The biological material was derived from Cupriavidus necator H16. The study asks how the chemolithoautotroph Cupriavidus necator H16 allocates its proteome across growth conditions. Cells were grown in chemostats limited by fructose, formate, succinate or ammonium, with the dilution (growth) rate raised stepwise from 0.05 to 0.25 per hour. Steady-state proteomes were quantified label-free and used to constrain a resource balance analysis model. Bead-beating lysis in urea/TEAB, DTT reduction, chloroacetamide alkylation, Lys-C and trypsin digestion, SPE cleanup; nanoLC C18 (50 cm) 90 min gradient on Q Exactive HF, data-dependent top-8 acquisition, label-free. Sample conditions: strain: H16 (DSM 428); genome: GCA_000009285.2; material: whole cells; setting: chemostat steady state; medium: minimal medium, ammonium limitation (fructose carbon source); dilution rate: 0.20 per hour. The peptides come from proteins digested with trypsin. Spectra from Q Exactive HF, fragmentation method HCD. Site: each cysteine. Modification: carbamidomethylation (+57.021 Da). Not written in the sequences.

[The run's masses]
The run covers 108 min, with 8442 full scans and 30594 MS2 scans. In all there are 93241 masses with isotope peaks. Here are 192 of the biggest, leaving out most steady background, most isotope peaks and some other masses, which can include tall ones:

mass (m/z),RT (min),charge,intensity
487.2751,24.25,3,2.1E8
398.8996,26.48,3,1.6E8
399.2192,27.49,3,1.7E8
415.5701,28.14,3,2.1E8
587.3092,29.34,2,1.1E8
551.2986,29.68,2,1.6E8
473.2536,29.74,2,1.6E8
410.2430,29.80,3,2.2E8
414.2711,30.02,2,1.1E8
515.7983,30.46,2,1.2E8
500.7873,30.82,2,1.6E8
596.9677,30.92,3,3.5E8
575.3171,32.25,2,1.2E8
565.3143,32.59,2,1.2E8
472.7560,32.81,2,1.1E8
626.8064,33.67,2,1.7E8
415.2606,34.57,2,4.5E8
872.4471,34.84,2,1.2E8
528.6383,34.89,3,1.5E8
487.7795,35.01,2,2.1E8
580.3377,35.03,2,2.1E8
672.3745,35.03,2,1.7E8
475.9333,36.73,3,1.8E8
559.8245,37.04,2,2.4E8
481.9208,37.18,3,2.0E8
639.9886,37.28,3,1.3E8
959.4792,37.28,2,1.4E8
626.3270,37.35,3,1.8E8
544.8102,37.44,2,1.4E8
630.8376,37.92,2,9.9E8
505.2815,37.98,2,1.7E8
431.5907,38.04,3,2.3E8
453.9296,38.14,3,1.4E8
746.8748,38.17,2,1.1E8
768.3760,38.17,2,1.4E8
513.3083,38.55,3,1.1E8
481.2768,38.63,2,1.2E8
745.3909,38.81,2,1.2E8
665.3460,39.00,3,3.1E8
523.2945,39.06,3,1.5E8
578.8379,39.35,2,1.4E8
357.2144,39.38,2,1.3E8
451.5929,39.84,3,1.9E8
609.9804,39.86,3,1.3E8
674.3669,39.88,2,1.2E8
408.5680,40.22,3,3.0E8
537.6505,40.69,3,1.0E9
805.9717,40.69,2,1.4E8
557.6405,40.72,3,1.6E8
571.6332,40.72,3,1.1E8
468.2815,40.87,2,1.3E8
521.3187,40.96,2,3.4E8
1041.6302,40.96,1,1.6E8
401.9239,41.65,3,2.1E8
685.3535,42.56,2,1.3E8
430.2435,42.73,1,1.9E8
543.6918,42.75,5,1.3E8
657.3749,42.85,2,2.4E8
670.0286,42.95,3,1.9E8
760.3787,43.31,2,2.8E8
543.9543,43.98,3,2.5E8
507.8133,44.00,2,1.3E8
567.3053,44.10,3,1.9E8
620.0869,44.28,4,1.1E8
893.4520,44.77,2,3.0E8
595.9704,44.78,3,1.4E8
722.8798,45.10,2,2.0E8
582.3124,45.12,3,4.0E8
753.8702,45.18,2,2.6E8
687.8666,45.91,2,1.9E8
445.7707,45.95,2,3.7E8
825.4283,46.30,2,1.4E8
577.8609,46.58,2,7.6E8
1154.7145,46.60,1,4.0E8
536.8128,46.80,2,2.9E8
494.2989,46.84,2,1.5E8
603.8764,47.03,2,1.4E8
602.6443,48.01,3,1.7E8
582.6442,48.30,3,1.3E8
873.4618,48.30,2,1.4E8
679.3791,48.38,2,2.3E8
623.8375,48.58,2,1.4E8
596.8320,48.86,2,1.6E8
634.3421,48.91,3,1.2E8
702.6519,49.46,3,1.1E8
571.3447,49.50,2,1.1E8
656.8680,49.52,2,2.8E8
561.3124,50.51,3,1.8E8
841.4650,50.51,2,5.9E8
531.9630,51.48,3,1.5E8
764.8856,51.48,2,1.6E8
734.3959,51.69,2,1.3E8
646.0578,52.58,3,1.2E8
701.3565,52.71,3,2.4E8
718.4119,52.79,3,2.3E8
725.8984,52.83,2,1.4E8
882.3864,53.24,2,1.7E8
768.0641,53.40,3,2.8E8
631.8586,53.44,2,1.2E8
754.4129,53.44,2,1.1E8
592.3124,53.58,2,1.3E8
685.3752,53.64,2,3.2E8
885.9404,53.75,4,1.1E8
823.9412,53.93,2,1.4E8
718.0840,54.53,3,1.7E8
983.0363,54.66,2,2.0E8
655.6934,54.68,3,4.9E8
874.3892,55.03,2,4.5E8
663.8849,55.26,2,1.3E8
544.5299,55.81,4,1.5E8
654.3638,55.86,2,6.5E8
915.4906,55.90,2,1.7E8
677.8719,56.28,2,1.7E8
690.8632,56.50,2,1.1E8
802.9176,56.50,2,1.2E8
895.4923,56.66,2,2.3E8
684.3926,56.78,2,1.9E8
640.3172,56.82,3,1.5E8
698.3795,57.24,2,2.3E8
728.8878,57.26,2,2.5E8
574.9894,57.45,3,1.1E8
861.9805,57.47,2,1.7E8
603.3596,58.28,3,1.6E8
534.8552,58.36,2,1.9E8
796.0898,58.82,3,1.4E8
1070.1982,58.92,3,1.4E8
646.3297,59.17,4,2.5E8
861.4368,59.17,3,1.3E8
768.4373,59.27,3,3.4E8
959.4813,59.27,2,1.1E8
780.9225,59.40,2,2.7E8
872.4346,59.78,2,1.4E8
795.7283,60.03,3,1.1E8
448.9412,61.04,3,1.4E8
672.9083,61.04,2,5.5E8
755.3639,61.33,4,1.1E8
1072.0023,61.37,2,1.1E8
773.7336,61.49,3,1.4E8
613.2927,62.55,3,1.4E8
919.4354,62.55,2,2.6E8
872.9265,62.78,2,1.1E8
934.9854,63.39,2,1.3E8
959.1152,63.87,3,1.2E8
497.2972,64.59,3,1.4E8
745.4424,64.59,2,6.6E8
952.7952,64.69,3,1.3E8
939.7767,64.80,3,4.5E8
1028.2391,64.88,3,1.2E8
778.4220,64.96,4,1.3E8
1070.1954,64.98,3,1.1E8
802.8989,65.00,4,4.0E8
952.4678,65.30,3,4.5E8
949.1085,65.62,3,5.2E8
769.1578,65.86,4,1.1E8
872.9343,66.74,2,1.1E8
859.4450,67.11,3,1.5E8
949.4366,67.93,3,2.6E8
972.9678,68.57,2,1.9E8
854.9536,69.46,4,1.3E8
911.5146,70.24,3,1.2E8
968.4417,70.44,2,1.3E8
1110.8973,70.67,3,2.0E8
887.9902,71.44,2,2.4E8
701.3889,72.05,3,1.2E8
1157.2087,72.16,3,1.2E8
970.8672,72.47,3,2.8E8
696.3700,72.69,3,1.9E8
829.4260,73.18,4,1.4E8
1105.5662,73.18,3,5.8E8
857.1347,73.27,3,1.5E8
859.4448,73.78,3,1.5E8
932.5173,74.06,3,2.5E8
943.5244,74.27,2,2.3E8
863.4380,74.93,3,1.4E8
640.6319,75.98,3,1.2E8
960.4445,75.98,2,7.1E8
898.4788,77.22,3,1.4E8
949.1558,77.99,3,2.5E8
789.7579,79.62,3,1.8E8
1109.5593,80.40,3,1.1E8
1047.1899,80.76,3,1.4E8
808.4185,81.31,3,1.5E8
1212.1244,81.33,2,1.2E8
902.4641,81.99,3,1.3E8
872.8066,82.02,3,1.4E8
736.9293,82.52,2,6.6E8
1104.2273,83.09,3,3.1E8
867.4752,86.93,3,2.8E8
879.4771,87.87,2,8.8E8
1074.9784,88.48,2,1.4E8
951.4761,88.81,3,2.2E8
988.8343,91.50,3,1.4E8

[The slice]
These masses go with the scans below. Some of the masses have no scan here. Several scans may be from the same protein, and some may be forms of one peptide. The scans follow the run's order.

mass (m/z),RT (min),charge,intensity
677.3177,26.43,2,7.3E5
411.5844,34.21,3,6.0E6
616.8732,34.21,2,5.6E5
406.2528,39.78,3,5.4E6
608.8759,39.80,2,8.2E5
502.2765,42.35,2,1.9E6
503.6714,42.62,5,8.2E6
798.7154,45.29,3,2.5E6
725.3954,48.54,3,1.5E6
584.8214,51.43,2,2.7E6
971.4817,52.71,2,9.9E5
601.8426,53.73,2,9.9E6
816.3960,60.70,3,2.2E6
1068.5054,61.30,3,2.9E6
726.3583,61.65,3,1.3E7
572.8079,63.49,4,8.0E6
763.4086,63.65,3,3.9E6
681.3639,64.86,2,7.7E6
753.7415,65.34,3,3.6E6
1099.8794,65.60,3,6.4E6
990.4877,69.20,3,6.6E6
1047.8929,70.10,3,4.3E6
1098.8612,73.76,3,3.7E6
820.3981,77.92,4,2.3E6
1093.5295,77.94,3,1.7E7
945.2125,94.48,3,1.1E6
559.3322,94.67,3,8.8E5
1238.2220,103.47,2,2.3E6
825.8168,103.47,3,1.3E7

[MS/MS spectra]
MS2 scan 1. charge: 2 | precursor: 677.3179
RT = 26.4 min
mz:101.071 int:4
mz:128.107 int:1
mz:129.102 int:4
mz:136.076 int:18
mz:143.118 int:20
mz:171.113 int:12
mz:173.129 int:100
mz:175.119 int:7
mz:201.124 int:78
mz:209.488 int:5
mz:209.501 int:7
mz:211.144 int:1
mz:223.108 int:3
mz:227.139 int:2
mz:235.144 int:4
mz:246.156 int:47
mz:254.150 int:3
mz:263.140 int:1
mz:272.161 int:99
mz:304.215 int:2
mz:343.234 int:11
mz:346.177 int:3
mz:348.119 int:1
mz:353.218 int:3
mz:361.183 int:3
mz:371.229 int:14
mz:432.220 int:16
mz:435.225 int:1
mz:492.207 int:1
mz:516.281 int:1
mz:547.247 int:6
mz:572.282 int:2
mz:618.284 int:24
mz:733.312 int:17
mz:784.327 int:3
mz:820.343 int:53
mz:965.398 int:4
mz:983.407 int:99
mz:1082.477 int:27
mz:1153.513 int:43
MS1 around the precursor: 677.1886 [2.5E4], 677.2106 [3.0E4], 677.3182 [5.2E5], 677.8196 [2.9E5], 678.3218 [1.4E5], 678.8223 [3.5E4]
ID: TVAVYSDADADAR
Match probability: 99%
Other possibilities: n/a
Labelled peaks: Y immonium at 136.076, VA-CO internal at 143.118, VA internal at 171.113, a2 at 173.129, y1 at 175.119, b2 at 201.124, VY-CO internal at 235.144, y2 at 246.156, b3-H2O at 254.150, VY internal at 263.140, b3 at 272.161, a4 at 343.234, b4-H2O at 353.218, y3 at 361.183, b4 at 371.229, y4 at 432.220, y9 2+ at 492.207, b5-H2O at 516.281, y5 at 547.247, y6 at 618.284, y7 at 733.312, y8 at 820.343, y9-H2O at 965.398, y9 at 983.407, y10 at 1082.477, y11 at 1153.513

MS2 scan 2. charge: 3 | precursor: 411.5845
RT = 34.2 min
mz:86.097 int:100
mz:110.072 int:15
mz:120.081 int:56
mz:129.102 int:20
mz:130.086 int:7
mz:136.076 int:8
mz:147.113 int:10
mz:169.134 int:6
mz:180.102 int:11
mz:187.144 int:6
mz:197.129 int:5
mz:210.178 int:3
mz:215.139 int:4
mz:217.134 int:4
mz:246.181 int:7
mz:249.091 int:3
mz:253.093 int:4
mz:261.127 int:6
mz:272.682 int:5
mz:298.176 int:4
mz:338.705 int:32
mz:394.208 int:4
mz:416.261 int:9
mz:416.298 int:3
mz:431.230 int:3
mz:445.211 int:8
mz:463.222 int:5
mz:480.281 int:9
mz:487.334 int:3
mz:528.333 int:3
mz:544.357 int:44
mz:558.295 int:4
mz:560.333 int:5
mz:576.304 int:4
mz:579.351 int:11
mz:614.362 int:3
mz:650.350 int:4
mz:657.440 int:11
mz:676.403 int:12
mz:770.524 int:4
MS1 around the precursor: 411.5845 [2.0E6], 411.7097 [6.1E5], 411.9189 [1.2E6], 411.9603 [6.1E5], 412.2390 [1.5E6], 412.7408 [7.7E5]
ID: IM[Oxidation]TTLIGALRK
Match probability: 99%
Other possibilities: n/a
Labelled peaks: L/I immonium at 86.097, y1-H2O at 129.102, y1-NH3 at 130.086, y1 at 147.113, TL-CO internal at 187.144, b2-CH4SO at 197.129, TL internal at 215.139, M[Oxidation]T internal at 249.091, b2 at 261.127, y5 2+ at 272.682, b3-CH4SO at 298.176, y3 at 416.298, b4-H2O at 445.211, b4 at 463.222, y4 at 487.334, y10-CH4SO 2+ at 528.333, y5 at 544.357, b5-H2O at 558.295, y10 2+ at 560.333, b5 at 576.304, y6 at 657.440, y7 at 770.524

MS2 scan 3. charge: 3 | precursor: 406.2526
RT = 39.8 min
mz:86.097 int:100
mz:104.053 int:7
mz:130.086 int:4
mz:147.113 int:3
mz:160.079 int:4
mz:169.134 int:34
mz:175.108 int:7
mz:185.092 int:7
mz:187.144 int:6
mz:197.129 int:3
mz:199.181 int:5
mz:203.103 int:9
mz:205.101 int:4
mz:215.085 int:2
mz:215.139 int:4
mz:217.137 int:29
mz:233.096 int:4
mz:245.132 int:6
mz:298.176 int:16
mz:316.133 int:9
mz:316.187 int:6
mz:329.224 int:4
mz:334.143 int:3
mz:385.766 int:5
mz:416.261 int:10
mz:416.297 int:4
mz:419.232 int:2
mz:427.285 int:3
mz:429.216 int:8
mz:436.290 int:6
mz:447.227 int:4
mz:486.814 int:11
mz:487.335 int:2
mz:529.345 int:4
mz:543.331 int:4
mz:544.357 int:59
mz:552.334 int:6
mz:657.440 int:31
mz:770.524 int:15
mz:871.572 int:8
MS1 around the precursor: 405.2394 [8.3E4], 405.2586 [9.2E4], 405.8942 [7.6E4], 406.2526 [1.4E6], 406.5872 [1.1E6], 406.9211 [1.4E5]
Relative to scan 2, this peptide measures about 16.00 Da lighter. The peaks in common include scan 2's y1, y3, y4, y5, y6 and y7. Moved by the same mass, divided by the ion's charge: that scan's b2 to 245.132, b4 to 447.227, y10 2+ to 552.334.
ID: IMTTLIGALRK
Match probability: 99%
Other possibilities: n/a
Labelled peaks: L/I immonium at 86.097, M immonium at 104.053, y1-NH3 at 130.086, y1 at 147.113, TT-CO internal at 175.108, TT-H2O internal at 185.092, TL-CO internal at 187.144, TL-H2O internal at 197.129, TT internal at 203.103, MT-CO internal at 205.101, MT-H2O internal at 215.085, TL internal at 215.139, a2 at 217.137, MT internal at 233.096, b2 at 245.132, TTL-H2O internal at 298.176, MTT-H2O internal at 316.133, TTL internal at 316.187, y6 2+ at 329.224, MTT internal at 334.143, y7 2+ at 385.766, y3 at 416.297, a4 at 419.232, y8-H2O 2+ at 427.285, b4-H2O at 429.216, y8 2+ at 436.290, b4 at 447.227, y9 2+ at 486.814, y4 at 487.335, y10-H2O 2+ at 543.331, y5 at 544.357, y10 2+ at 552.334, y6 at 657.440, y7 at 770.524, y8 at 871.572

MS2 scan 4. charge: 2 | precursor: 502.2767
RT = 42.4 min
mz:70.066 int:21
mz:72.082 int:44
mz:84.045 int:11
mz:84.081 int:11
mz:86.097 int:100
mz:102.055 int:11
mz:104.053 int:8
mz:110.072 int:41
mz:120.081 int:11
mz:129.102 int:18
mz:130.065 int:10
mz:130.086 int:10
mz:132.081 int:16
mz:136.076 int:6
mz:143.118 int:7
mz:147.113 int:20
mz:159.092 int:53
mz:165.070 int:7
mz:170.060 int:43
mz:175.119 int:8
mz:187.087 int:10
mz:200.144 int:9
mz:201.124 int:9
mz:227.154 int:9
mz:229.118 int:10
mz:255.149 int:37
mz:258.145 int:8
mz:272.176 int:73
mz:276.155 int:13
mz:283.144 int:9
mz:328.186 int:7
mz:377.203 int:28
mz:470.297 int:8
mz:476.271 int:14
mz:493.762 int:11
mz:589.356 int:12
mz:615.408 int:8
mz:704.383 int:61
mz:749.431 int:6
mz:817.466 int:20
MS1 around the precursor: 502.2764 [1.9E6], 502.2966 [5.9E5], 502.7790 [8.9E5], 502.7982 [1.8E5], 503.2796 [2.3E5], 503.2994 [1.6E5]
ID: WIDIVTEK
Match probability: 99%
Other possibilities: n/a
Labelled peaks: V immonium at 72.082, E-H2O immonium at 84.045, K-NH3 immonium at 84.081, L/I immonium at 86.097, E immonium at 102.055, y1-H2O at 129.102, y1-NH3 at 130.086, y1 at 147.113, W immonium at 159.092, VT internal at 201.124, ID internal at 229.118, y2-H2O at 258.145, a2 at 272.176, y2 at 276.155, DIV internal at 328.186, y3 at 377.203, y4 at 476.271, p-NH3 2+ at 493.762, y5 at 589.356, y6 at 704.383, y7 at 817.466

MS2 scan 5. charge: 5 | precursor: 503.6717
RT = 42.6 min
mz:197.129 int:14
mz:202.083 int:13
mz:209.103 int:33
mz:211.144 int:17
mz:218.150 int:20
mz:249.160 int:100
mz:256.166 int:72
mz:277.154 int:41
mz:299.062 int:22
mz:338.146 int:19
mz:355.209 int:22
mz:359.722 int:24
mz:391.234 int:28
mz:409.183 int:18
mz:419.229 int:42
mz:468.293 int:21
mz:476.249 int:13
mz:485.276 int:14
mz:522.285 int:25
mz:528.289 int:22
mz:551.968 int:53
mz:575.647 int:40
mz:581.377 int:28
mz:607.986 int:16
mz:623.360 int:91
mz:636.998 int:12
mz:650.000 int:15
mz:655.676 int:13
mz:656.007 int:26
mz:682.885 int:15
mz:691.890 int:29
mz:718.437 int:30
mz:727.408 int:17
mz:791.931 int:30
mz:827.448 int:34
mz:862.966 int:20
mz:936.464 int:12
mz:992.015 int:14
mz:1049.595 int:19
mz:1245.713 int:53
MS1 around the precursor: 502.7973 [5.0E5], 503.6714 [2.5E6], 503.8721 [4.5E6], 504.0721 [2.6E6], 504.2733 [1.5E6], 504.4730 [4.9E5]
ID: AALYIGSNAAEAHPVSMLHLLHAK
Match probability: 99%
Other possibilities: n/a
Labelled peaks: PV internal at 197.129, SN internal at 202.083, AH internal at 209.103, y2 at 218.150, LY-CO internal at 249.160, b3 at 256.166, LY internal at 277.154, EAH internal at 338.146, y3 at 355.209, y6 2+ at 359.722, a4 at 391.234, AEAH internal at 409.183, b4 at 419.229, y4 at 468.293, y13 3+ at 485.276, y14 3+ at 528.289, y15 3+ at 551.968, y16 3+ at 575.647, y5 at 581.377, y11 2+ at 623.360, y12-H2O 2+ at 682.885, y12 2+ at 691.890, y6 at 718.437, y13 2+ at 727.408, y14 2+ at 791.931, y15 2+ at 827.448, y16 2+ at 862.966, y19 2+ at 992.015, y9 at 1049.595, y11 at 1245.713

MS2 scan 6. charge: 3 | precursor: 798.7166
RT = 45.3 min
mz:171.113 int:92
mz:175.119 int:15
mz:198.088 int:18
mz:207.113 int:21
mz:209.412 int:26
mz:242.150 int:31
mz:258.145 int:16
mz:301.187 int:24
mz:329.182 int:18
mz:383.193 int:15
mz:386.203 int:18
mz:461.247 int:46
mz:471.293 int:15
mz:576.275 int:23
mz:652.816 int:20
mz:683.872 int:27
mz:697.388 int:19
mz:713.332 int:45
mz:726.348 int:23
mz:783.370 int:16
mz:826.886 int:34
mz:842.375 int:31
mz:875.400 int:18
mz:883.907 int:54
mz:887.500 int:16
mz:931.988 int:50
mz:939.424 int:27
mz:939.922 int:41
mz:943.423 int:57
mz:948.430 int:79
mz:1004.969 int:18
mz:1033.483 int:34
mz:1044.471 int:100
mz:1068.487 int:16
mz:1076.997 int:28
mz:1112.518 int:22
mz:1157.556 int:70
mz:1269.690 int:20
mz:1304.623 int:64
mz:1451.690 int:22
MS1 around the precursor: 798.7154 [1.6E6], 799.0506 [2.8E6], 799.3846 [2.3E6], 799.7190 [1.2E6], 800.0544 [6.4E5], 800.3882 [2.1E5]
ID: GIASGIENSNFFLTTEHDGQTR
Match probability: 99%
Other possibilities: n/a
Labelled peaks: b2 at 171.113, y1 at 175.119, b3 at 242.150, SGI internal at 258.145, a4 at 301.187, b4 at 329.182, b5 at 386.203, y4 at 461.247, y5 at 576.275, y11 2+ at 652.816, y6 at 713.332, y12 2+ at 726.348, y13 2+ at 783.370, y14 2+ at 826.886, y7 at 842.375, y15-NH3 2+ at 875.400, y15 2+ at 883.907, y16-H2O 2+ at 939.424, y16-NH3 2+ at 939.922, y8 at 943.423, y16 2+ at 948.430, y17 2+ at 1004.969, y18 2+ at 1033.483, y9 at 1044.471, y19-NH3 2+ at 1068.487, y19 2+ at 1076.997, y20 2+ at 1112.518, y10 at 1157.556, y11 at 1304.623

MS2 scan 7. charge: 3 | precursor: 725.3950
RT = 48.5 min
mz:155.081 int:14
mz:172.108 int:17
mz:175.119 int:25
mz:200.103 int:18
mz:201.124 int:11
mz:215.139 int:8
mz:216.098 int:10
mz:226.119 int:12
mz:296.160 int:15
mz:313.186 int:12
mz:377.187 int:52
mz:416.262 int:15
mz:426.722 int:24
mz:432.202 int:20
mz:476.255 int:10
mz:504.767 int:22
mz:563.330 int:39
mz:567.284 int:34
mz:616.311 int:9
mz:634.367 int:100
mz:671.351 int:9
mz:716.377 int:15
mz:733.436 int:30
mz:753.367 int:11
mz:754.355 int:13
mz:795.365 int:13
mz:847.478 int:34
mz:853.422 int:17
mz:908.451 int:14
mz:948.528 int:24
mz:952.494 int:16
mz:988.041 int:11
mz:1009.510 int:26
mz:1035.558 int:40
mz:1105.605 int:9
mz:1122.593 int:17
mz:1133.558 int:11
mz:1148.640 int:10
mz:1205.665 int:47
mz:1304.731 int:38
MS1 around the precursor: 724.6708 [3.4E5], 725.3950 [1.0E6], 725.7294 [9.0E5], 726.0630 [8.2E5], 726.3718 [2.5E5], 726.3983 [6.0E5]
ID: QALASYHVVGLSTNVAFLQR
Match probability: 99%
Other possibilities: n/a
Labelled peaks: a2 at 172.108, y1 at 175.119, b2 at 200.103, LS internal at 201.124, TN internal at 216.098, b3-NH3 at 296.160, b3 at 313.186, b7-H2O 2+ at 377.187, y3 at 416.262, b8-H2O 2+ at 426.722, b9-H2O 2+ at 476.255, b10-H2O 2+ at 504.767, y4 at 563.330, b6-H2O at 616.311, y5 at 634.367, y6 at 733.436, b7-H2O at 753.367, b7-NH3 at 754.355, y7 at 847.478, b8-NH3 at 853.422, y8 at 948.528, b9-NH3 at 952.494, y18 2+ at 988.041, b10-NH3 at 1009.510, y9 at 1035.558, b11-NH3 at 1122.593, y10 at 1148.640, y11 at 1205.665, y12 at 1304.731

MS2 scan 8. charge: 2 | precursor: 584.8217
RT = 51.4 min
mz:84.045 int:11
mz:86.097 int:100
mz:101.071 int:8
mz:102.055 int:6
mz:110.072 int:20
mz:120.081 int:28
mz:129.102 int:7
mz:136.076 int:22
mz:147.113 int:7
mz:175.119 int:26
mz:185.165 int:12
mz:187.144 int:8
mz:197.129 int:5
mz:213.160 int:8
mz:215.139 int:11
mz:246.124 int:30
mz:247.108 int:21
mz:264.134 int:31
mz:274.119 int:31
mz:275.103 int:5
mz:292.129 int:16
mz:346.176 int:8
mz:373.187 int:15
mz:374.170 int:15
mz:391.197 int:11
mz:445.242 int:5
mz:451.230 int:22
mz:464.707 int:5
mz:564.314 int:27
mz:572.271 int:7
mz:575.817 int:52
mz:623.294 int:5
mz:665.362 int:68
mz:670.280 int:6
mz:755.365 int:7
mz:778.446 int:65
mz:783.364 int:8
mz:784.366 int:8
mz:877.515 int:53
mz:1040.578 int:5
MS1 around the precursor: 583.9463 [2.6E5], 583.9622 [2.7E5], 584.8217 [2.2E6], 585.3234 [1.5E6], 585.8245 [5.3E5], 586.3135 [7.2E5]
ID: QYVLTIFER
Match probability: 99%
Other possibilities: n/a
Labelled peaks: E-H2O immonium at 84.045, L/I immonium at 86.097, a1 at 101.071, E immonium at 102.055, F immonium at 120.081, Y immonium at 136.076, y1 at 175.119, VL-CO internal at 185.165, LT-CO internal at 187.144, LT-H2O internal at 197.129, VL internal at 213.160, LT internal at 215.139, a2 at 264.134, b2-H2O at 274.119, b2-NH3 at 275.103, b2 at 292.129, b3-H2O at 373.187, b3-NH3 at 374.170, b3 at 391.197, y3 at 451.230, y4 at 564.314, p-H2O 2+ at 575.817, y5 at 665.362, y6 at 778.446, y7 at 877.515, y8 at 1040.578

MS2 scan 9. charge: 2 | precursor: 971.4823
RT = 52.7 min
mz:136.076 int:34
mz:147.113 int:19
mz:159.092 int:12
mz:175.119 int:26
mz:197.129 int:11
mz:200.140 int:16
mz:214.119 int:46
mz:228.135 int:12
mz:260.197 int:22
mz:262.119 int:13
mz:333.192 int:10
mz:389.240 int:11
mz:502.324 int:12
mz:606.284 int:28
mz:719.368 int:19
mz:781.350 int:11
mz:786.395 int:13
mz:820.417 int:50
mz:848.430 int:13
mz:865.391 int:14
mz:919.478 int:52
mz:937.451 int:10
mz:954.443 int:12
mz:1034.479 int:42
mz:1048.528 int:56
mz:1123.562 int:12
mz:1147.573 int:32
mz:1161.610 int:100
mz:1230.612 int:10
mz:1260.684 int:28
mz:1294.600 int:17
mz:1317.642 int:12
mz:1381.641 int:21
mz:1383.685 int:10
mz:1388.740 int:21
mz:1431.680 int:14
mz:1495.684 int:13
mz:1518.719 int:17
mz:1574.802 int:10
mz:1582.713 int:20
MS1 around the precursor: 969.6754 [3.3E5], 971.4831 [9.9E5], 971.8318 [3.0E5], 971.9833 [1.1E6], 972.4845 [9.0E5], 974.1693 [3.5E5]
ID: FGYGEQVLEVTLSTNER
Match probability: 99%
Other possibilities: n/a
Labelled peaks: Y immonium at 136.076, y1 at 175.119, QV-CO internal at 200.140, QV internal at 228.135, y5 at 606.284, y6 at 719.368, b7 at 781.350, y7 at 820.417, y8 at 919.478, y9 at 1048.528, y10 at 1161.610, y11 at 1260.684, y12 at 1388.740, y14 at 1574.802

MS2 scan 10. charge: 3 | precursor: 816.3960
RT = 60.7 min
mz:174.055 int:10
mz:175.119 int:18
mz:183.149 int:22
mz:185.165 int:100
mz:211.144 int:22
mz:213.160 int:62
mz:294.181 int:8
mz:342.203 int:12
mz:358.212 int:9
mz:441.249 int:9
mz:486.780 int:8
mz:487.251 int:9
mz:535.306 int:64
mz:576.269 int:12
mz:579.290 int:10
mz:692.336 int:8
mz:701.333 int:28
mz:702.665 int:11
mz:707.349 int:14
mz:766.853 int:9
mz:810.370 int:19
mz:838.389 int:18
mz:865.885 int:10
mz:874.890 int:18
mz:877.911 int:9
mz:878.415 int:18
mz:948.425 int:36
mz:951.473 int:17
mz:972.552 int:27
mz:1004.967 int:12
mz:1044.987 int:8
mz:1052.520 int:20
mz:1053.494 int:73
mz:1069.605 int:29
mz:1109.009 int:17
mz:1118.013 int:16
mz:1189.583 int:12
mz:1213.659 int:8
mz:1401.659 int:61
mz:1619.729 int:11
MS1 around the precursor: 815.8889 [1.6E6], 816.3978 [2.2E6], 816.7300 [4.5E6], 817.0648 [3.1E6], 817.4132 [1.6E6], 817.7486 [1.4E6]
ID: VIEPLFESMPDHTLMQAFADR
Match probability: 99%
Other possibilities: n/a
Labelled peaks: y1 at 175.119, PL-CO internal at 183.149, a2 at 185.165, PL internal at 211.144, b2 at 213.160, b3 at 342.203, PLF internal at 358.212, y5 at 579.290, y12 2+ at 701.333, y18 3+ at 702.665, y6 at 707.349, y13 2+ at 766.853, y14 2+ at 810.370, y7 at 838.389, y15-H2O 2+ at 865.885, y15 2+ at 874.890, y16 2+ at 948.425, y8 at 951.473, y17 2+ at 1004.967, y18-NH3 2+ at 1044.987, y9 at 1052.520, y18 2+ at 1053.494, y19-H2O 2+ at 1109.009, y19 2+ at 1118.013, y10 at 1189.583, y12 at 1401.659, y14 at 1619.729

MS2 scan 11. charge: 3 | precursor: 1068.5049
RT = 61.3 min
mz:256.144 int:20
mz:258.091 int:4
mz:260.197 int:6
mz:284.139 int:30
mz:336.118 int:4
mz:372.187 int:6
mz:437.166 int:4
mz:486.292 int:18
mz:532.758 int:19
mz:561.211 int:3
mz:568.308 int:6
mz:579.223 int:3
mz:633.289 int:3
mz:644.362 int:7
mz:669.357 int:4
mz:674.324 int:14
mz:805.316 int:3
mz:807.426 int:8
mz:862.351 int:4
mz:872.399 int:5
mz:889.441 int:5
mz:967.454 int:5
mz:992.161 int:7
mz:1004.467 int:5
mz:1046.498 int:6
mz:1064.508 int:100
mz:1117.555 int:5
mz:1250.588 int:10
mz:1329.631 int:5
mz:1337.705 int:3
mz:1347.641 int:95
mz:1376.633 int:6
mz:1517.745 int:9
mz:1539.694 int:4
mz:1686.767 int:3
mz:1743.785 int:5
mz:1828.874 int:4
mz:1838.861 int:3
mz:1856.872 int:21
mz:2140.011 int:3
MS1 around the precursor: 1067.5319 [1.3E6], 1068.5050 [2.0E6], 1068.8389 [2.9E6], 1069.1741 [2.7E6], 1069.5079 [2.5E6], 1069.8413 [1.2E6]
ID: AGKDPVTGYDLSGDYFGLPWPCYGTPELK
Match probability: 99%
Other possibilities: n/a
Labelled peaks: PW-CO internal at 256.144, PC internal at 258.091, y2 at 260.197, PW internal at 284.139, GYD internal at 336.118, b4 at 372.187, TGYD internal at 437.166, y4 at 486.292, y9 2+ at 532.758, b6 at 568.308, PCYGT internal at 579.223, PVTGYD internal at 633.289, y6 at 644.362, b7 at 669.357, y11 2+ at 674.324, y7 at 807.426, b17 2+ at 872.399, b9 at 889.441, y8 at 967.454, b10 at 1004.467, y9-H2O at 1046.498, y9 at 1064.508, b11 at 1117.555, y10 at 1250.588, y11-H2O at 1329.631, y11 at 1347.641, b14 at 1376.633, y13 at 1517.745, b15 at 1539.694, b16 at 1686.767, b17 at 1743.785, a18 at 1828.874, b18-H2O at 1838.861, b18 at 1856.872, b20 at 2140.011

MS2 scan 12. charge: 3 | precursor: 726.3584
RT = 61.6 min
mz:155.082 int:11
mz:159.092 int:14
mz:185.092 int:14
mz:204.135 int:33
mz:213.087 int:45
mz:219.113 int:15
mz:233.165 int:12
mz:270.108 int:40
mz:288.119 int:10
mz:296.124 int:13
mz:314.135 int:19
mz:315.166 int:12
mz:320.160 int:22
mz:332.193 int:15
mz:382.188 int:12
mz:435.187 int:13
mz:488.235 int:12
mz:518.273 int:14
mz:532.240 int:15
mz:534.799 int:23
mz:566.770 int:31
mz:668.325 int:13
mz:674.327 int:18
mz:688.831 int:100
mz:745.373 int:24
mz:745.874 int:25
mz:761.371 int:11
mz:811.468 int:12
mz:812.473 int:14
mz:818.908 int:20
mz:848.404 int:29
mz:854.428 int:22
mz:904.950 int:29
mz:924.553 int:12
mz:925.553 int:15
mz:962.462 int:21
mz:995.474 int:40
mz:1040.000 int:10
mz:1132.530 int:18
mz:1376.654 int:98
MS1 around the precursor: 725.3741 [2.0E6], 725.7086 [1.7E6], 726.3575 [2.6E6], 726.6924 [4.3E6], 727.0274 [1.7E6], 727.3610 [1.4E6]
ID: VGPDTAFIPFHFSGWWQGK
Match probability: 99%
Other possibilities: n/a
Labelled peaks: GP internal at 155.082, W immonium at 159.092, PD-CO internal at 185.092, y2 at 204.135, PD internal at 213.087, AF internal at 219.113, GPD internal at 270.108, DTA internal at 288.119, PDT-H2O internal at 296.124, PDT internal at 314.135, y3-NH3 at 315.166, TAF internal at 320.160, y3 at 332.193, PFH internal at 382.188, DTAF internal at 435.187, y4 at 518.273, PDTAF internal at 532.240, y9 2+ at 566.770, y17 3+ at 674.327, y11 2+ at 688.831, y12 2+ at 745.373, y12 2+ 13C at 745.874, y6 at 761.371, y13 2+ at 818.908, y7 at 848.404, y14 2+ at 854.428, y15 2+ at 904.950, y16 2+ at 962.462, y8 at 995.474, y9 at 1132.530, y11 at 1376.654

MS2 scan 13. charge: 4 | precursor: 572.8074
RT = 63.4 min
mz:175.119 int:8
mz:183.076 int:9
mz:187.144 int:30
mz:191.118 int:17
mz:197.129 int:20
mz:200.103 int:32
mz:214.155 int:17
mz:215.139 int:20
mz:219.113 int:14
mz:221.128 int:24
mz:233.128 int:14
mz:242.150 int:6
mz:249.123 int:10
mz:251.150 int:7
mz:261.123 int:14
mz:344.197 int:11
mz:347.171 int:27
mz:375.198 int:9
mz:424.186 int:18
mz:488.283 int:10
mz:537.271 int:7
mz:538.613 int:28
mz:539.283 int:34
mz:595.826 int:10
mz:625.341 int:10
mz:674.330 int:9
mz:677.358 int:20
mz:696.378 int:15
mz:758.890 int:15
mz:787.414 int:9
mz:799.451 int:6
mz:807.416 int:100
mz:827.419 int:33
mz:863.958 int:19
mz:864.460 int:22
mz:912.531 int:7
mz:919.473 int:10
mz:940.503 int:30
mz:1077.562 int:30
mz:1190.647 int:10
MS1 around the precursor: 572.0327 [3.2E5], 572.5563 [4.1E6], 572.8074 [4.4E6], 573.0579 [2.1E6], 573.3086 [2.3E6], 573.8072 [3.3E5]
ID: LTFAQLPYYLHLMAHLAER with an M+1 precursor
Match probability: 99%
Other possibilities: n/a
Labelled peaks: y1 at 175.119, a2 at 187.144, FA-CO internal at 191.118, b2-H2O at 197.129, AQ internal at 200.103, QL-CO internal at 214.155, b2 at 215.139, FA internal at 219.113, TF-CO internal at 221.128, PY-CO internal at 233.128, QL internal at 242.150, TF internal at 249.123, LH internal at 251.150, PY internal at 261.123, b3-H2O at 344.197, FAQ internal at 347.171, y3 at 375.198, PYY internal at 424.186, y4 at 488.283, LPYY internal at 537.271, y13 3+ at 538.613, y9 2+ at 539.283, y10 2+ at 595.826, y5 at 625.341, PYYLH internal at 674.330, y11 2+ at 677.358, y6 at 696.378, y12 2+ at 758.890, b13-H2O 2+ at 787.414, y13 2+ at 807.416, y7 at 827.419, y14 2+ at 863.958, y14 2+ 13C at 864.460, y15-NH3 2+ at 919.473, y8 at 940.503, y9 at 1077.562, y10 at 1190.647

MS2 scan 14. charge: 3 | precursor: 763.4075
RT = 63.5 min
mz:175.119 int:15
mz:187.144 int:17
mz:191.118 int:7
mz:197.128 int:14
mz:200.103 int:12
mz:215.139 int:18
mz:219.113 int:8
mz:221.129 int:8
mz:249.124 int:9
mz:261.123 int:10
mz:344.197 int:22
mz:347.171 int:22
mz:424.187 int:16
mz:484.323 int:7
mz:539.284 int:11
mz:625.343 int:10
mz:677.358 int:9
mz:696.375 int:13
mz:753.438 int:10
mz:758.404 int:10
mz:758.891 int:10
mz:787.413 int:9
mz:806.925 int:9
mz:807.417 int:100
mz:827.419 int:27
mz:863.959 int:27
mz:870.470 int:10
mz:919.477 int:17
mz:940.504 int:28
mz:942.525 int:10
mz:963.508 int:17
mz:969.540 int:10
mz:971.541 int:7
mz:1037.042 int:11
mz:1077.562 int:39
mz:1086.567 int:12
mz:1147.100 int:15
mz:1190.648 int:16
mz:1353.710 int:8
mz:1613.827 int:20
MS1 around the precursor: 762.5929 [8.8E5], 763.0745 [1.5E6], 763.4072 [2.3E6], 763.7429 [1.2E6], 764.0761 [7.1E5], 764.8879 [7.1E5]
ID: LTFAQLPYYLHLMAHLAER with an M+1 precursor
Match probability: 99%
Other possibilities: n/a
Labelled peaks: y1 at 175.119, a2 at 187.144, FA-CO internal at 191.118, b2-H2O at 197.128, AQ internal at 200.103, b2 at 215.139, FA internal at 219.113, TF-CO internal at 221.129, TF internal at 249.124, PY internal at 261.123, b3-H2O at 344.197, FAQ internal at 347.171, PYY internal at 424.187, y9 2+ at 539.284, y5 at 625.343, y11 2+ at 677.358, y6 at 696.375, y12 2+ at 758.891, b13-H2O 2+ at 787.413, y13 2+ at 807.417, y7 at 827.419, y14 2+ at 863.959, y15-NH3 2+ at 919.477, y8 at 940.504, y16 2+ at 963.508, y17 2+ at 1037.042, y9 at 1077.562, y10 at 1190.648, y11 at 1353.710, y13 at 1613.827

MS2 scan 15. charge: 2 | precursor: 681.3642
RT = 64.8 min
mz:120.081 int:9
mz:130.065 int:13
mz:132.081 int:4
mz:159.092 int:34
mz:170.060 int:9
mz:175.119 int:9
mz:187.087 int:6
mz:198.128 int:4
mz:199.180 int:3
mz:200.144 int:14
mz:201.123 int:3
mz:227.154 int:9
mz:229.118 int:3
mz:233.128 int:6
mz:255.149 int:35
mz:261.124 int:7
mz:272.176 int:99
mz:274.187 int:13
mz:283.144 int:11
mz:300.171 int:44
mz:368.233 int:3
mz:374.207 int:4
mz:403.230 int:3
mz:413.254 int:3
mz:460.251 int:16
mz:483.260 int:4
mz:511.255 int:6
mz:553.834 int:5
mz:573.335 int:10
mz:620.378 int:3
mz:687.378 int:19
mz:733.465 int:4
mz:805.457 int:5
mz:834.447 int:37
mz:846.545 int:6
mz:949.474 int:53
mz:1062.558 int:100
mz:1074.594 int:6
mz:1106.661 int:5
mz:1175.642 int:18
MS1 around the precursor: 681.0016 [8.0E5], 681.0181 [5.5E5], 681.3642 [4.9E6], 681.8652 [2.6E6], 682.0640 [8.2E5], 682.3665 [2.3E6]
ID: WLLDFNLGEVR
Match probability: 99%
Other possibilities: n/a
Labelled peaks: F immonium at 120.081, W immonium at 159.092, y1 at 175.119, LD-CO internal at 201.123, LD internal at 229.118, a2 at 272.176, y2 at 274.187, b2 at 300.171, y3 at 403.230, b3 at 413.254, y4 at 460.251, y5 at 573.335, y6 at 687.378, y7 at 834.447, y8 at 949.474, y9 at 1062.558, y10 at 1175.642

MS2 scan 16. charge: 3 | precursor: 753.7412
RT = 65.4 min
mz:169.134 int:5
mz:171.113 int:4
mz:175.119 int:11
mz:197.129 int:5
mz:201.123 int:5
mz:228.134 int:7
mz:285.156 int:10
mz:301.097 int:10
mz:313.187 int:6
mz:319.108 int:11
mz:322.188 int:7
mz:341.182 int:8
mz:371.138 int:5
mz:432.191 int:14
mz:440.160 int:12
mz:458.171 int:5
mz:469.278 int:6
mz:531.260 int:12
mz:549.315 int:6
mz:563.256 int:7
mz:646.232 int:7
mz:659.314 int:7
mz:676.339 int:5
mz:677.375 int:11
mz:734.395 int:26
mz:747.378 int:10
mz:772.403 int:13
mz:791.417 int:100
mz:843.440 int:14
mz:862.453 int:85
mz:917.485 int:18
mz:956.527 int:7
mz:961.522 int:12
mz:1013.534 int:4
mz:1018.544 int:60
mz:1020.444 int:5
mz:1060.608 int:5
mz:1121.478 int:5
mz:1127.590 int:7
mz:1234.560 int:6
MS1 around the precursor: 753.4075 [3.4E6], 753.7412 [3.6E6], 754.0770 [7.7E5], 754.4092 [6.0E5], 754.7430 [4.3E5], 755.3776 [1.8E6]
ID: ASCLVQLALGNIGVAGGGANIFR with an M+1 precursor
Match probability: 50%
Other possibilities: ASCIVQLALGNIGVAGGGANIFR with an M+1 precursor (confidence 50%)
The sequence fits with Ile and with Leu.
Labelled peaks, taking the likeliest candidate: LG internal at 171.113, y1 at 175.119, VQ internal at 228.134, LGN internal at 285.156, b3-H2O at 301.097, QLA internal at 313.187, b3 at 319.108, y2 at 322.188, b4 at 432.191, b5 at 531.260, y4 at 549.315, b6 at 659.314, y6 at 677.375, y7 at 734.395, b7 at 772.403, y8 at 791.417, b8 at 843.440, y9 at 862.453, b9 at 956.527, y10 at 961.522, y11 at 1018.544, b11 at 1127.590

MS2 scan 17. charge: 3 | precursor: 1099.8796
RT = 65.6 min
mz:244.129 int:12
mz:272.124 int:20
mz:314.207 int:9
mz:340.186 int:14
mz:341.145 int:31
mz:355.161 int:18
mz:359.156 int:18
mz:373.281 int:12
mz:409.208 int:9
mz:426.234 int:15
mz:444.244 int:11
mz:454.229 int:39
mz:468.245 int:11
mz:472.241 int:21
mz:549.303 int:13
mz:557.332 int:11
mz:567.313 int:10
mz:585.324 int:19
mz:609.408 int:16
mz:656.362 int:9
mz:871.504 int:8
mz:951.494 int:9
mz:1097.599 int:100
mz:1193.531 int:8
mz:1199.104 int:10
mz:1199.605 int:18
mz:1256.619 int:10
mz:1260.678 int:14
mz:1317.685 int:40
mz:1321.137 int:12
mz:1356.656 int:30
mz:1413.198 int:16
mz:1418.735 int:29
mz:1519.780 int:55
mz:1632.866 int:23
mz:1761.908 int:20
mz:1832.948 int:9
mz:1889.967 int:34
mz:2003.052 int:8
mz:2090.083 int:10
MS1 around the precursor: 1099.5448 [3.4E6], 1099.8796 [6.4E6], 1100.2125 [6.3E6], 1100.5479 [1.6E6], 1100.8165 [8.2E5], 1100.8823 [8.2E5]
ID: DGVSLLAEDGSYSLGAEITTGYPEFDHVLLK with an M+1 precursor
Match probability: 90%
Other possibilities: n/a
Labelled peaks: a3 at 244.129, b3 at 272.124, SLL internal at 314.207, b4-H2O at 341.145, b4 at 359.156, y3 at 373.281, a5 at 444.244, b5-H2O at 454.229, b5 at 472.241, y9 2+ at 549.303, a6 at 557.332, b6-H2O at 567.313, b6 at 585.324, y5 at 609.408, b7 at 656.362, y7 at 871.504, y9 at 1097.599, y22 2+ at 1199.104, y22 2+ 13C at 1199.605, y23 2+ at 1256.619, y11 at 1317.685, y24 2+ at 1321.137, y25 2+ at 1356.656, y26 2+ at 1413.198, y12 at 1418.735, y13 at 1519.780, y14 at 1632.866, y15 at 1761.908, y16 at 1832.948, y17 at 1889.967, y18 at 2003.052, y19 at 2090.083

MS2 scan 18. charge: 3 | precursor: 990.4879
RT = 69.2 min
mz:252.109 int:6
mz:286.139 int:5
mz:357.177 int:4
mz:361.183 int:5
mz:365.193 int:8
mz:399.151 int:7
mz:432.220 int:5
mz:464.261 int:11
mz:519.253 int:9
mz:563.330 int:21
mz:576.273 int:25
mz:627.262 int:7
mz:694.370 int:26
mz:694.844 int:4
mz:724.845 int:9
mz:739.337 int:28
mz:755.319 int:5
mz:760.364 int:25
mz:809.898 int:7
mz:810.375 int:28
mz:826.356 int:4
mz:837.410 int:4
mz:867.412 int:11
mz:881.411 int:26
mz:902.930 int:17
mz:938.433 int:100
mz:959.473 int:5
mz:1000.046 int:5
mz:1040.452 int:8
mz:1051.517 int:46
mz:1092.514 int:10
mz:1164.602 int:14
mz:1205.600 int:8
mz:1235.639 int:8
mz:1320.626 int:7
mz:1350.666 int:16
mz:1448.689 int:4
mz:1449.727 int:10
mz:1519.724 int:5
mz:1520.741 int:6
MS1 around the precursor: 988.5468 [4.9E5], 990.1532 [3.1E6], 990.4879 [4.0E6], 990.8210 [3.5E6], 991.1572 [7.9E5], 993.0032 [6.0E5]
ID: none found

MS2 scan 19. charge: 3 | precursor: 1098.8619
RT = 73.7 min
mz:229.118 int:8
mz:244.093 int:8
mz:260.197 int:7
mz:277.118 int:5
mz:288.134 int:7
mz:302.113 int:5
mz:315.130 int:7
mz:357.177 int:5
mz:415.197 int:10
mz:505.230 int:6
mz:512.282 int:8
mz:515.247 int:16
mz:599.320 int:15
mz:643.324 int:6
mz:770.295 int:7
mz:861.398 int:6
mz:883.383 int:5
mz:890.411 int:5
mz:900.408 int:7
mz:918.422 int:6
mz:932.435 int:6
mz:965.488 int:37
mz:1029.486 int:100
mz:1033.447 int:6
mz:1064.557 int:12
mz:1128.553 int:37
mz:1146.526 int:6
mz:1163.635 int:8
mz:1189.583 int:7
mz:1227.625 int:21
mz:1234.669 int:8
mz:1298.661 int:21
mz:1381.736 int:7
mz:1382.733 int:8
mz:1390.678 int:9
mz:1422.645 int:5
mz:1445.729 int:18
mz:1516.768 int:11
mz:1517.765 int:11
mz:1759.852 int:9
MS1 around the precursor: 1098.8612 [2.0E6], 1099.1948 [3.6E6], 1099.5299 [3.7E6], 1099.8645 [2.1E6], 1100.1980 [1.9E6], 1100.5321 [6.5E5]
ID: LDWTTDSVDLFEINEAFAVVPM[Oxidation]AAMHDLK
Match probability: 90%
Other possibilities: LDWTTDSVDLFEINEAFAVVPMAAM[Oxidation]HDLK (confidence 10%)
Positional isomers that this scan does not fully resolve.
Labelled peaks, taking the likeliest candidate: b2 at 229.118, NE internal at 244.093, y2 at 260.197, FE internal at 277.118, WT internal at 288.134, DW internal at 302.113, NEA internal at 315.130, EIN internal at 357.177, b3 at 415.197, DLFE internal at 505.230, y4 at 512.282, y9 2+ at 515.247, y5 at 643.324, b8-H2O at 900.408, b8 at 918.422, y8 at 932.435, y9-CH4SO at 965.488, y9 at 1029.486, b9 at 1033.447, y10-CH4SO at 1064.557, y10 at 1128.553, b10 at 1146.526, y11 at 1227.625, y12-CH4SO at 1234.669, y12 at 1298.661, y13-CH4SO at 1381.736, y13-CH4SO 13C at 1382.733, b12 at 1422.645, y13 at 1445.729, y14 at 1516.768, y14 13C at 1517.765, y16 at 1759.852

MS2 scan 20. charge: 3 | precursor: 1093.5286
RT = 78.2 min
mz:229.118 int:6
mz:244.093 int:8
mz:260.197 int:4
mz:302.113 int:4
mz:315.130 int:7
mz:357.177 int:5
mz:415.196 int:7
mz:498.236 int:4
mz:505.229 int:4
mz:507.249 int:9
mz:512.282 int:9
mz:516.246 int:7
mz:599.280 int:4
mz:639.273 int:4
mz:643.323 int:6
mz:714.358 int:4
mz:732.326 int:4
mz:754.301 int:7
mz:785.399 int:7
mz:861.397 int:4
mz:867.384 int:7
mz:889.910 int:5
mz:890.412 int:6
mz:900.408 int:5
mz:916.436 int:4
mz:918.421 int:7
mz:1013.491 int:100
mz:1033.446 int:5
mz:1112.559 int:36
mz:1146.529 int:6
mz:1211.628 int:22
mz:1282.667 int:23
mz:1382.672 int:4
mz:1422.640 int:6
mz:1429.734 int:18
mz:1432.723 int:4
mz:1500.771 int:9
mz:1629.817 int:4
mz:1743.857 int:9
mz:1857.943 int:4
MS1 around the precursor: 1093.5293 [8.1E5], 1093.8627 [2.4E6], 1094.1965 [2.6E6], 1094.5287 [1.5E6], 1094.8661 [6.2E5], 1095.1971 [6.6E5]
Compared with scan 19, the neutral mass is about 16.00 Da lighter. Recurring here: that scan's b3, b8, b9, b10, b12, y2, y4 and y5. Shifted by that mass, divided by the ion's charge: scan 19's y8 to 916.436, y9 to 1013.491, y9 2+ to 507.249, y10 to 1112.559, y11 to 1211.628.
ID: LDWTTDSVDLFEINEAFAVVPMAAMHDLK
Match probability: 99%
Other possibilities: n/a
Labelled peaks: b2 at 229.118, NE internal at 244.093, y2 at 260.197, DW internal at 302.113, NEA internal at 315.130, EIN internal at 357.177, b3 at 415.196, b4-H2O at 498.236, DLFE internal at 505.229, y9 2+ at 507.249, y4 at 512.282, b4 at 516.246, b5-H2O at 599.280, PMAAMH internal at 639.273, y5 at 643.323, y6 at 714.358, b6 at 732.326, y7 at 785.399, b8-H2O at 900.408, y8 at 916.436, b8 at 918.421, y9 at 1013.491, b9 at 1033.446, y10 at 1112.559, b10 at 1146.529, y11 at 1211.628, y12 at 1282.667, b12 at 1422.640, y13 at 1429.734, y14 at 1500.771, y15 at 1629.817, y16 at 1743.857

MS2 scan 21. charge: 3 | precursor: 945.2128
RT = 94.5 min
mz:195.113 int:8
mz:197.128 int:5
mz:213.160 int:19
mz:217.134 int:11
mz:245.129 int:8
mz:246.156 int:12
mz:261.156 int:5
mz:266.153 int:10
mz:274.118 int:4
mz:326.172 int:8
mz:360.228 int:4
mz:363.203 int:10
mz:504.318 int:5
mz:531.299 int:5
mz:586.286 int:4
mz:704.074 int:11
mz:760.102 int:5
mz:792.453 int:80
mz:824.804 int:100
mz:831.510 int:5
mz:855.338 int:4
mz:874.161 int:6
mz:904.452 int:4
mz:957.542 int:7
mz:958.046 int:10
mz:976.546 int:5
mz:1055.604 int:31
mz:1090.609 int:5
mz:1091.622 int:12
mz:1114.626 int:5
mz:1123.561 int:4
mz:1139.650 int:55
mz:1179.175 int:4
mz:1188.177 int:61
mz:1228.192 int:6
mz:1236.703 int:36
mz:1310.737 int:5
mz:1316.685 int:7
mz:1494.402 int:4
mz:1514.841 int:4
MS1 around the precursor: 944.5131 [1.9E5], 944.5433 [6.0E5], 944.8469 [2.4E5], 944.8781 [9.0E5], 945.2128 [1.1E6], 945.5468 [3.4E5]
ID: VLFPPPAPVGLEVIALAVAALFDREAR with an M+2 precursor
Match probability: 90%
Other possibilities: n/a
Labelled peaks: PP internal at 195.113, PV internal at 197.128, b2 at 213.160, FP-CO internal at 217.134, FP internal at 245.129, y2 at 246.156, y4 2+ at 266.153, b3 at 360.228, PPPA internal at 363.203, y4 at 531.299, y24 3+ at 824.804, y18 2+ at 957.542, y18 2+ 13C at 958.046, y20 2+ at 1055.604, y22 2+ at 1139.650, y23-H2O 2+ at 1179.175, y23 2+ at 1188.177, y24-NH3 2+ at 1228.192, y24 2+ at 1236.703

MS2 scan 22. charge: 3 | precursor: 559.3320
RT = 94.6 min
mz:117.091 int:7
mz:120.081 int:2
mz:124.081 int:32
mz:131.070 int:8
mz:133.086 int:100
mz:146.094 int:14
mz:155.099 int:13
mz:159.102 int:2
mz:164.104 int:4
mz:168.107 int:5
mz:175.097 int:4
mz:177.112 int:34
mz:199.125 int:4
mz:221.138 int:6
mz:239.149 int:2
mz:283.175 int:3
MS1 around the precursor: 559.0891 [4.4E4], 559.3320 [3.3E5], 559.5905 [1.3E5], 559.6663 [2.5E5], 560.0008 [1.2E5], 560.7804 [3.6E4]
ID: unidentified

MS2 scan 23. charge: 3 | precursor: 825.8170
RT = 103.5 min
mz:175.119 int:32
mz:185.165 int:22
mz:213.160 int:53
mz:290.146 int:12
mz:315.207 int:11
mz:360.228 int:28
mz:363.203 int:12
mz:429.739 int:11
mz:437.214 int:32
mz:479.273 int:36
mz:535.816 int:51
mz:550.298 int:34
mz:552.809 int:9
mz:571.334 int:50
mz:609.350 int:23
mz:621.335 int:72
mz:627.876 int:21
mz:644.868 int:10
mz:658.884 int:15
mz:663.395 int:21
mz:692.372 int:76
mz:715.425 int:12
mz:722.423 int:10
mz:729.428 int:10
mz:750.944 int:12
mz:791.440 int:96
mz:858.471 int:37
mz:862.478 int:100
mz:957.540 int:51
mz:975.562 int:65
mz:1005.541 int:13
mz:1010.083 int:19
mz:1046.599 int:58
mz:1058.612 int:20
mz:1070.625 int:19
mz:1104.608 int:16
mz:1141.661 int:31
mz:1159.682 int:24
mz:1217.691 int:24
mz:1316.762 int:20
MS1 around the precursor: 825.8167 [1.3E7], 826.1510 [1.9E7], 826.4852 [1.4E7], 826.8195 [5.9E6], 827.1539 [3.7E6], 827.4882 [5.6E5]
ID: VLFPPPAPVGLEVIALAVAALFDR
Match probability: 98%
Other possibilities: n/a
Labelled peaks: y1 at 175.119, a2 at 185.165, b2 at 213.160, y2 at 290.146, b3 at 360.228, PPPA internal at 363.203, y3 at 437.214, y4 at 550.298, y11-H2O 2+ at 571.334, y5 at 621.335, y6 at 692.372, b7 at 722.423, y14 2+ at 750.944, y7 at 791.440, y8 at 862.478, b10 at 975.562, y20 2+ at 1010.083, y10 at 1046.599, y21 2+ at 1058.612, y11 at 1159.682, b12 at 1217.691, b13 at 1316.762

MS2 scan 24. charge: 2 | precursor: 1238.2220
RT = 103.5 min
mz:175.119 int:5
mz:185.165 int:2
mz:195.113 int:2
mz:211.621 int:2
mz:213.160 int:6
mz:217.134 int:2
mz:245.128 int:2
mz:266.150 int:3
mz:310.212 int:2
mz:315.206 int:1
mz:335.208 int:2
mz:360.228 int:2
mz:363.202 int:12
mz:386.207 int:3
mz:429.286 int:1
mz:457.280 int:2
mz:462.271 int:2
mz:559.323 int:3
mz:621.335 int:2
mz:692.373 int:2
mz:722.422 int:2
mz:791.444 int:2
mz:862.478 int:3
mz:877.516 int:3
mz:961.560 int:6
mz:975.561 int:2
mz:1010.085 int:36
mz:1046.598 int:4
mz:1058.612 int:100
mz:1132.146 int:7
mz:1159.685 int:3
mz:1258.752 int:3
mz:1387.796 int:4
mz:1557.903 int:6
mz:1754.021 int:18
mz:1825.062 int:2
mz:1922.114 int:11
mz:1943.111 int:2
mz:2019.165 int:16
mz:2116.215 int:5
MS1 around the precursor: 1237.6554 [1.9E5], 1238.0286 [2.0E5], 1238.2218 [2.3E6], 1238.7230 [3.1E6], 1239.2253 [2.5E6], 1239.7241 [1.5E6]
The same neutral mass as scan 23, at another charge and at about the same time. Recurring here: scan 23's y5, y6, y7, y8, y10, y11, y20 2+ and y21 2+.
ID: VLFPPPAPVGLEVIALAVAALFDR
Match probability: 99%
Other possibilities: n/a
Labelled peaks: y1 at 175.119, a2 at 185.165, PP internal at 195.113, b2 at 213.160, FP-CO internal at 217.134, FP internal at 245.128, PPA internal at 266.150, b3 at 360.228, PPPA internal at 363.202, a4 at 429.286, b4 at 457.280, PPAPV internal at 462.271, PPPAPV internal at 559.323, y5 at 621.335, y6 at 692.373, b7 at 722.422, y7 at 791.444, y8 at 862.478, y17 2+ at 877.516, y19 2+ at 961.560, b10 at 975.561, y20 2+ at 1010.085, y10 at 1046.598, y21 2+ at 1058.612, y22 2+ at 1132.146, y11 at 1159.685, y12 at 1258.752, y13 at 1387.796, y15 at 1557.903, y17 at 1754.021, y18 at 1825.062, y19 at 1922.114, y20 at 2019.165, y21 at 2116.215

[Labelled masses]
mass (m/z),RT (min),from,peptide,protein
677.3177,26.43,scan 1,TVAVYSDADADAR,accC1
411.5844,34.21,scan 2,IM[Oxidation]TTLIGALRK,Acetyl-CoA C-acyltransferase (Q0KF99)
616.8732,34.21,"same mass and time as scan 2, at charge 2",IM[Oxidation]TTLIGALRK,Acetyl-CoA C-acyltransferase (Q0KF99)
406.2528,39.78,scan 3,IMTTLIGALRK,Acetyl-CoA C-acyltransferase (Q0KF99)
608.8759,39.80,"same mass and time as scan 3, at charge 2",IMTTLIGALRK,Acetyl-CoA C-acyltransferase (Q0KF99)
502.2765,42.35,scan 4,WIDIVTEK,fdhA1
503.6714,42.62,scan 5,AALYIGSNAAEAHPVSMLHLLHAK,fdhA1
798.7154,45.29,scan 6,GIASGIENSNFFLTTEHDGQTR,thrB
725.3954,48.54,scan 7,QALASYHVVGLSTNVAFLQR,accC1
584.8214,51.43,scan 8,QYVLTIFER,thrB
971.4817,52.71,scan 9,FGYGEQVLEVTLSTNER,accC1
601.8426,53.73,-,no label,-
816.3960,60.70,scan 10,VIEPLFESMPDHTLMQAFADR,fdhA1
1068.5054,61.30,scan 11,AGKDPVTGYDLSGDYFGLPWPCYGTPELK,fdhA1
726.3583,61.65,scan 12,VGPDTAFIPFHFSGWWQGK,fdhA1
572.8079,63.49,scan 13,LTFAQLPYYLHLMAHLAER with an M+1 precursor,thrB
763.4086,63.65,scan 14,LTFAQLPYYLHLMAHLAER with an M+1 precursor,thrB
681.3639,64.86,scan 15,WLLDFNLGEVR,thrB
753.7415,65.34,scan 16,ASCLVQLALGNIGVAGGGANIFR with an M+1 precursor (I or L uncertain),fdhA1
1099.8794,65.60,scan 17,DGVSLLAEDGSYSLGAEITTGYPEFDHVLLK with an M+1 precursor,-
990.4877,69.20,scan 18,no label,-
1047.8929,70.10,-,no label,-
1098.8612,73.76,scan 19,LDWTTDSVDLFEINEAFAVVPM[Oxidation]AAMHDLK (site uncertain),Acetyl-CoA C-acyltransferase (Q0KF99)
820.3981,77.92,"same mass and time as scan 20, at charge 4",LDWTTDSVDLFEINEAFAVVPMAAMHDLK,Acetyl-CoA C-acyltransferase (Q0KF99)
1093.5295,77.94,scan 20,LDWTTDSVDLFEINEAFAVVPMAAMHDLK,Acetyl-CoA C-acyltransferase (Q0KF99)
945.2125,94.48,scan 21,VLFPPPAPVGLEVIALAVAALFDREAR with an M+2 precursor,accC1
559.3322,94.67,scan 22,no label,-
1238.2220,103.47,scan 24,VLFPPPAPVGLEVIALAVAALFDR,accC1
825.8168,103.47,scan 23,VLFPPPAPVGLEVIALAVAALFDR,accC1

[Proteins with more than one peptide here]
- Scans 1, 7, 9, 21, 23 and 24: 5 peptides of Acetyl/propionyl/methylcrotonyl-CoA carboxylase subunit alpha (accC1, Q0KF85). These scans cover residues 28-40, 417-436, 459-485 and 516-532 of its 675 residues.
- Scans 2, 3, 19 and 20: 2 peptides of Acetyl-CoA C-acyltransferase (H16_A0170, Q0KF99). These scans cover residues 303-331 and 357-367 of its 392 residues.
- Scans 4, 5, 10, 11, 12 and 16: 6 peptides of Formate dehydrogenase alpha subunit (Fe4S4 domain) (fdhA1, Q0K7K8). These scans cover residues 254-277, 397-419, 482-489, 586-606, 677-705 and 945-963 of its 1010 residues.
- Scans 6, 8, 13, 14 and 15: 4 peptides of Homoserine kinase (thrB, Q0K848). These scans cover residues 15-25 and 29-78 of its 331 residues.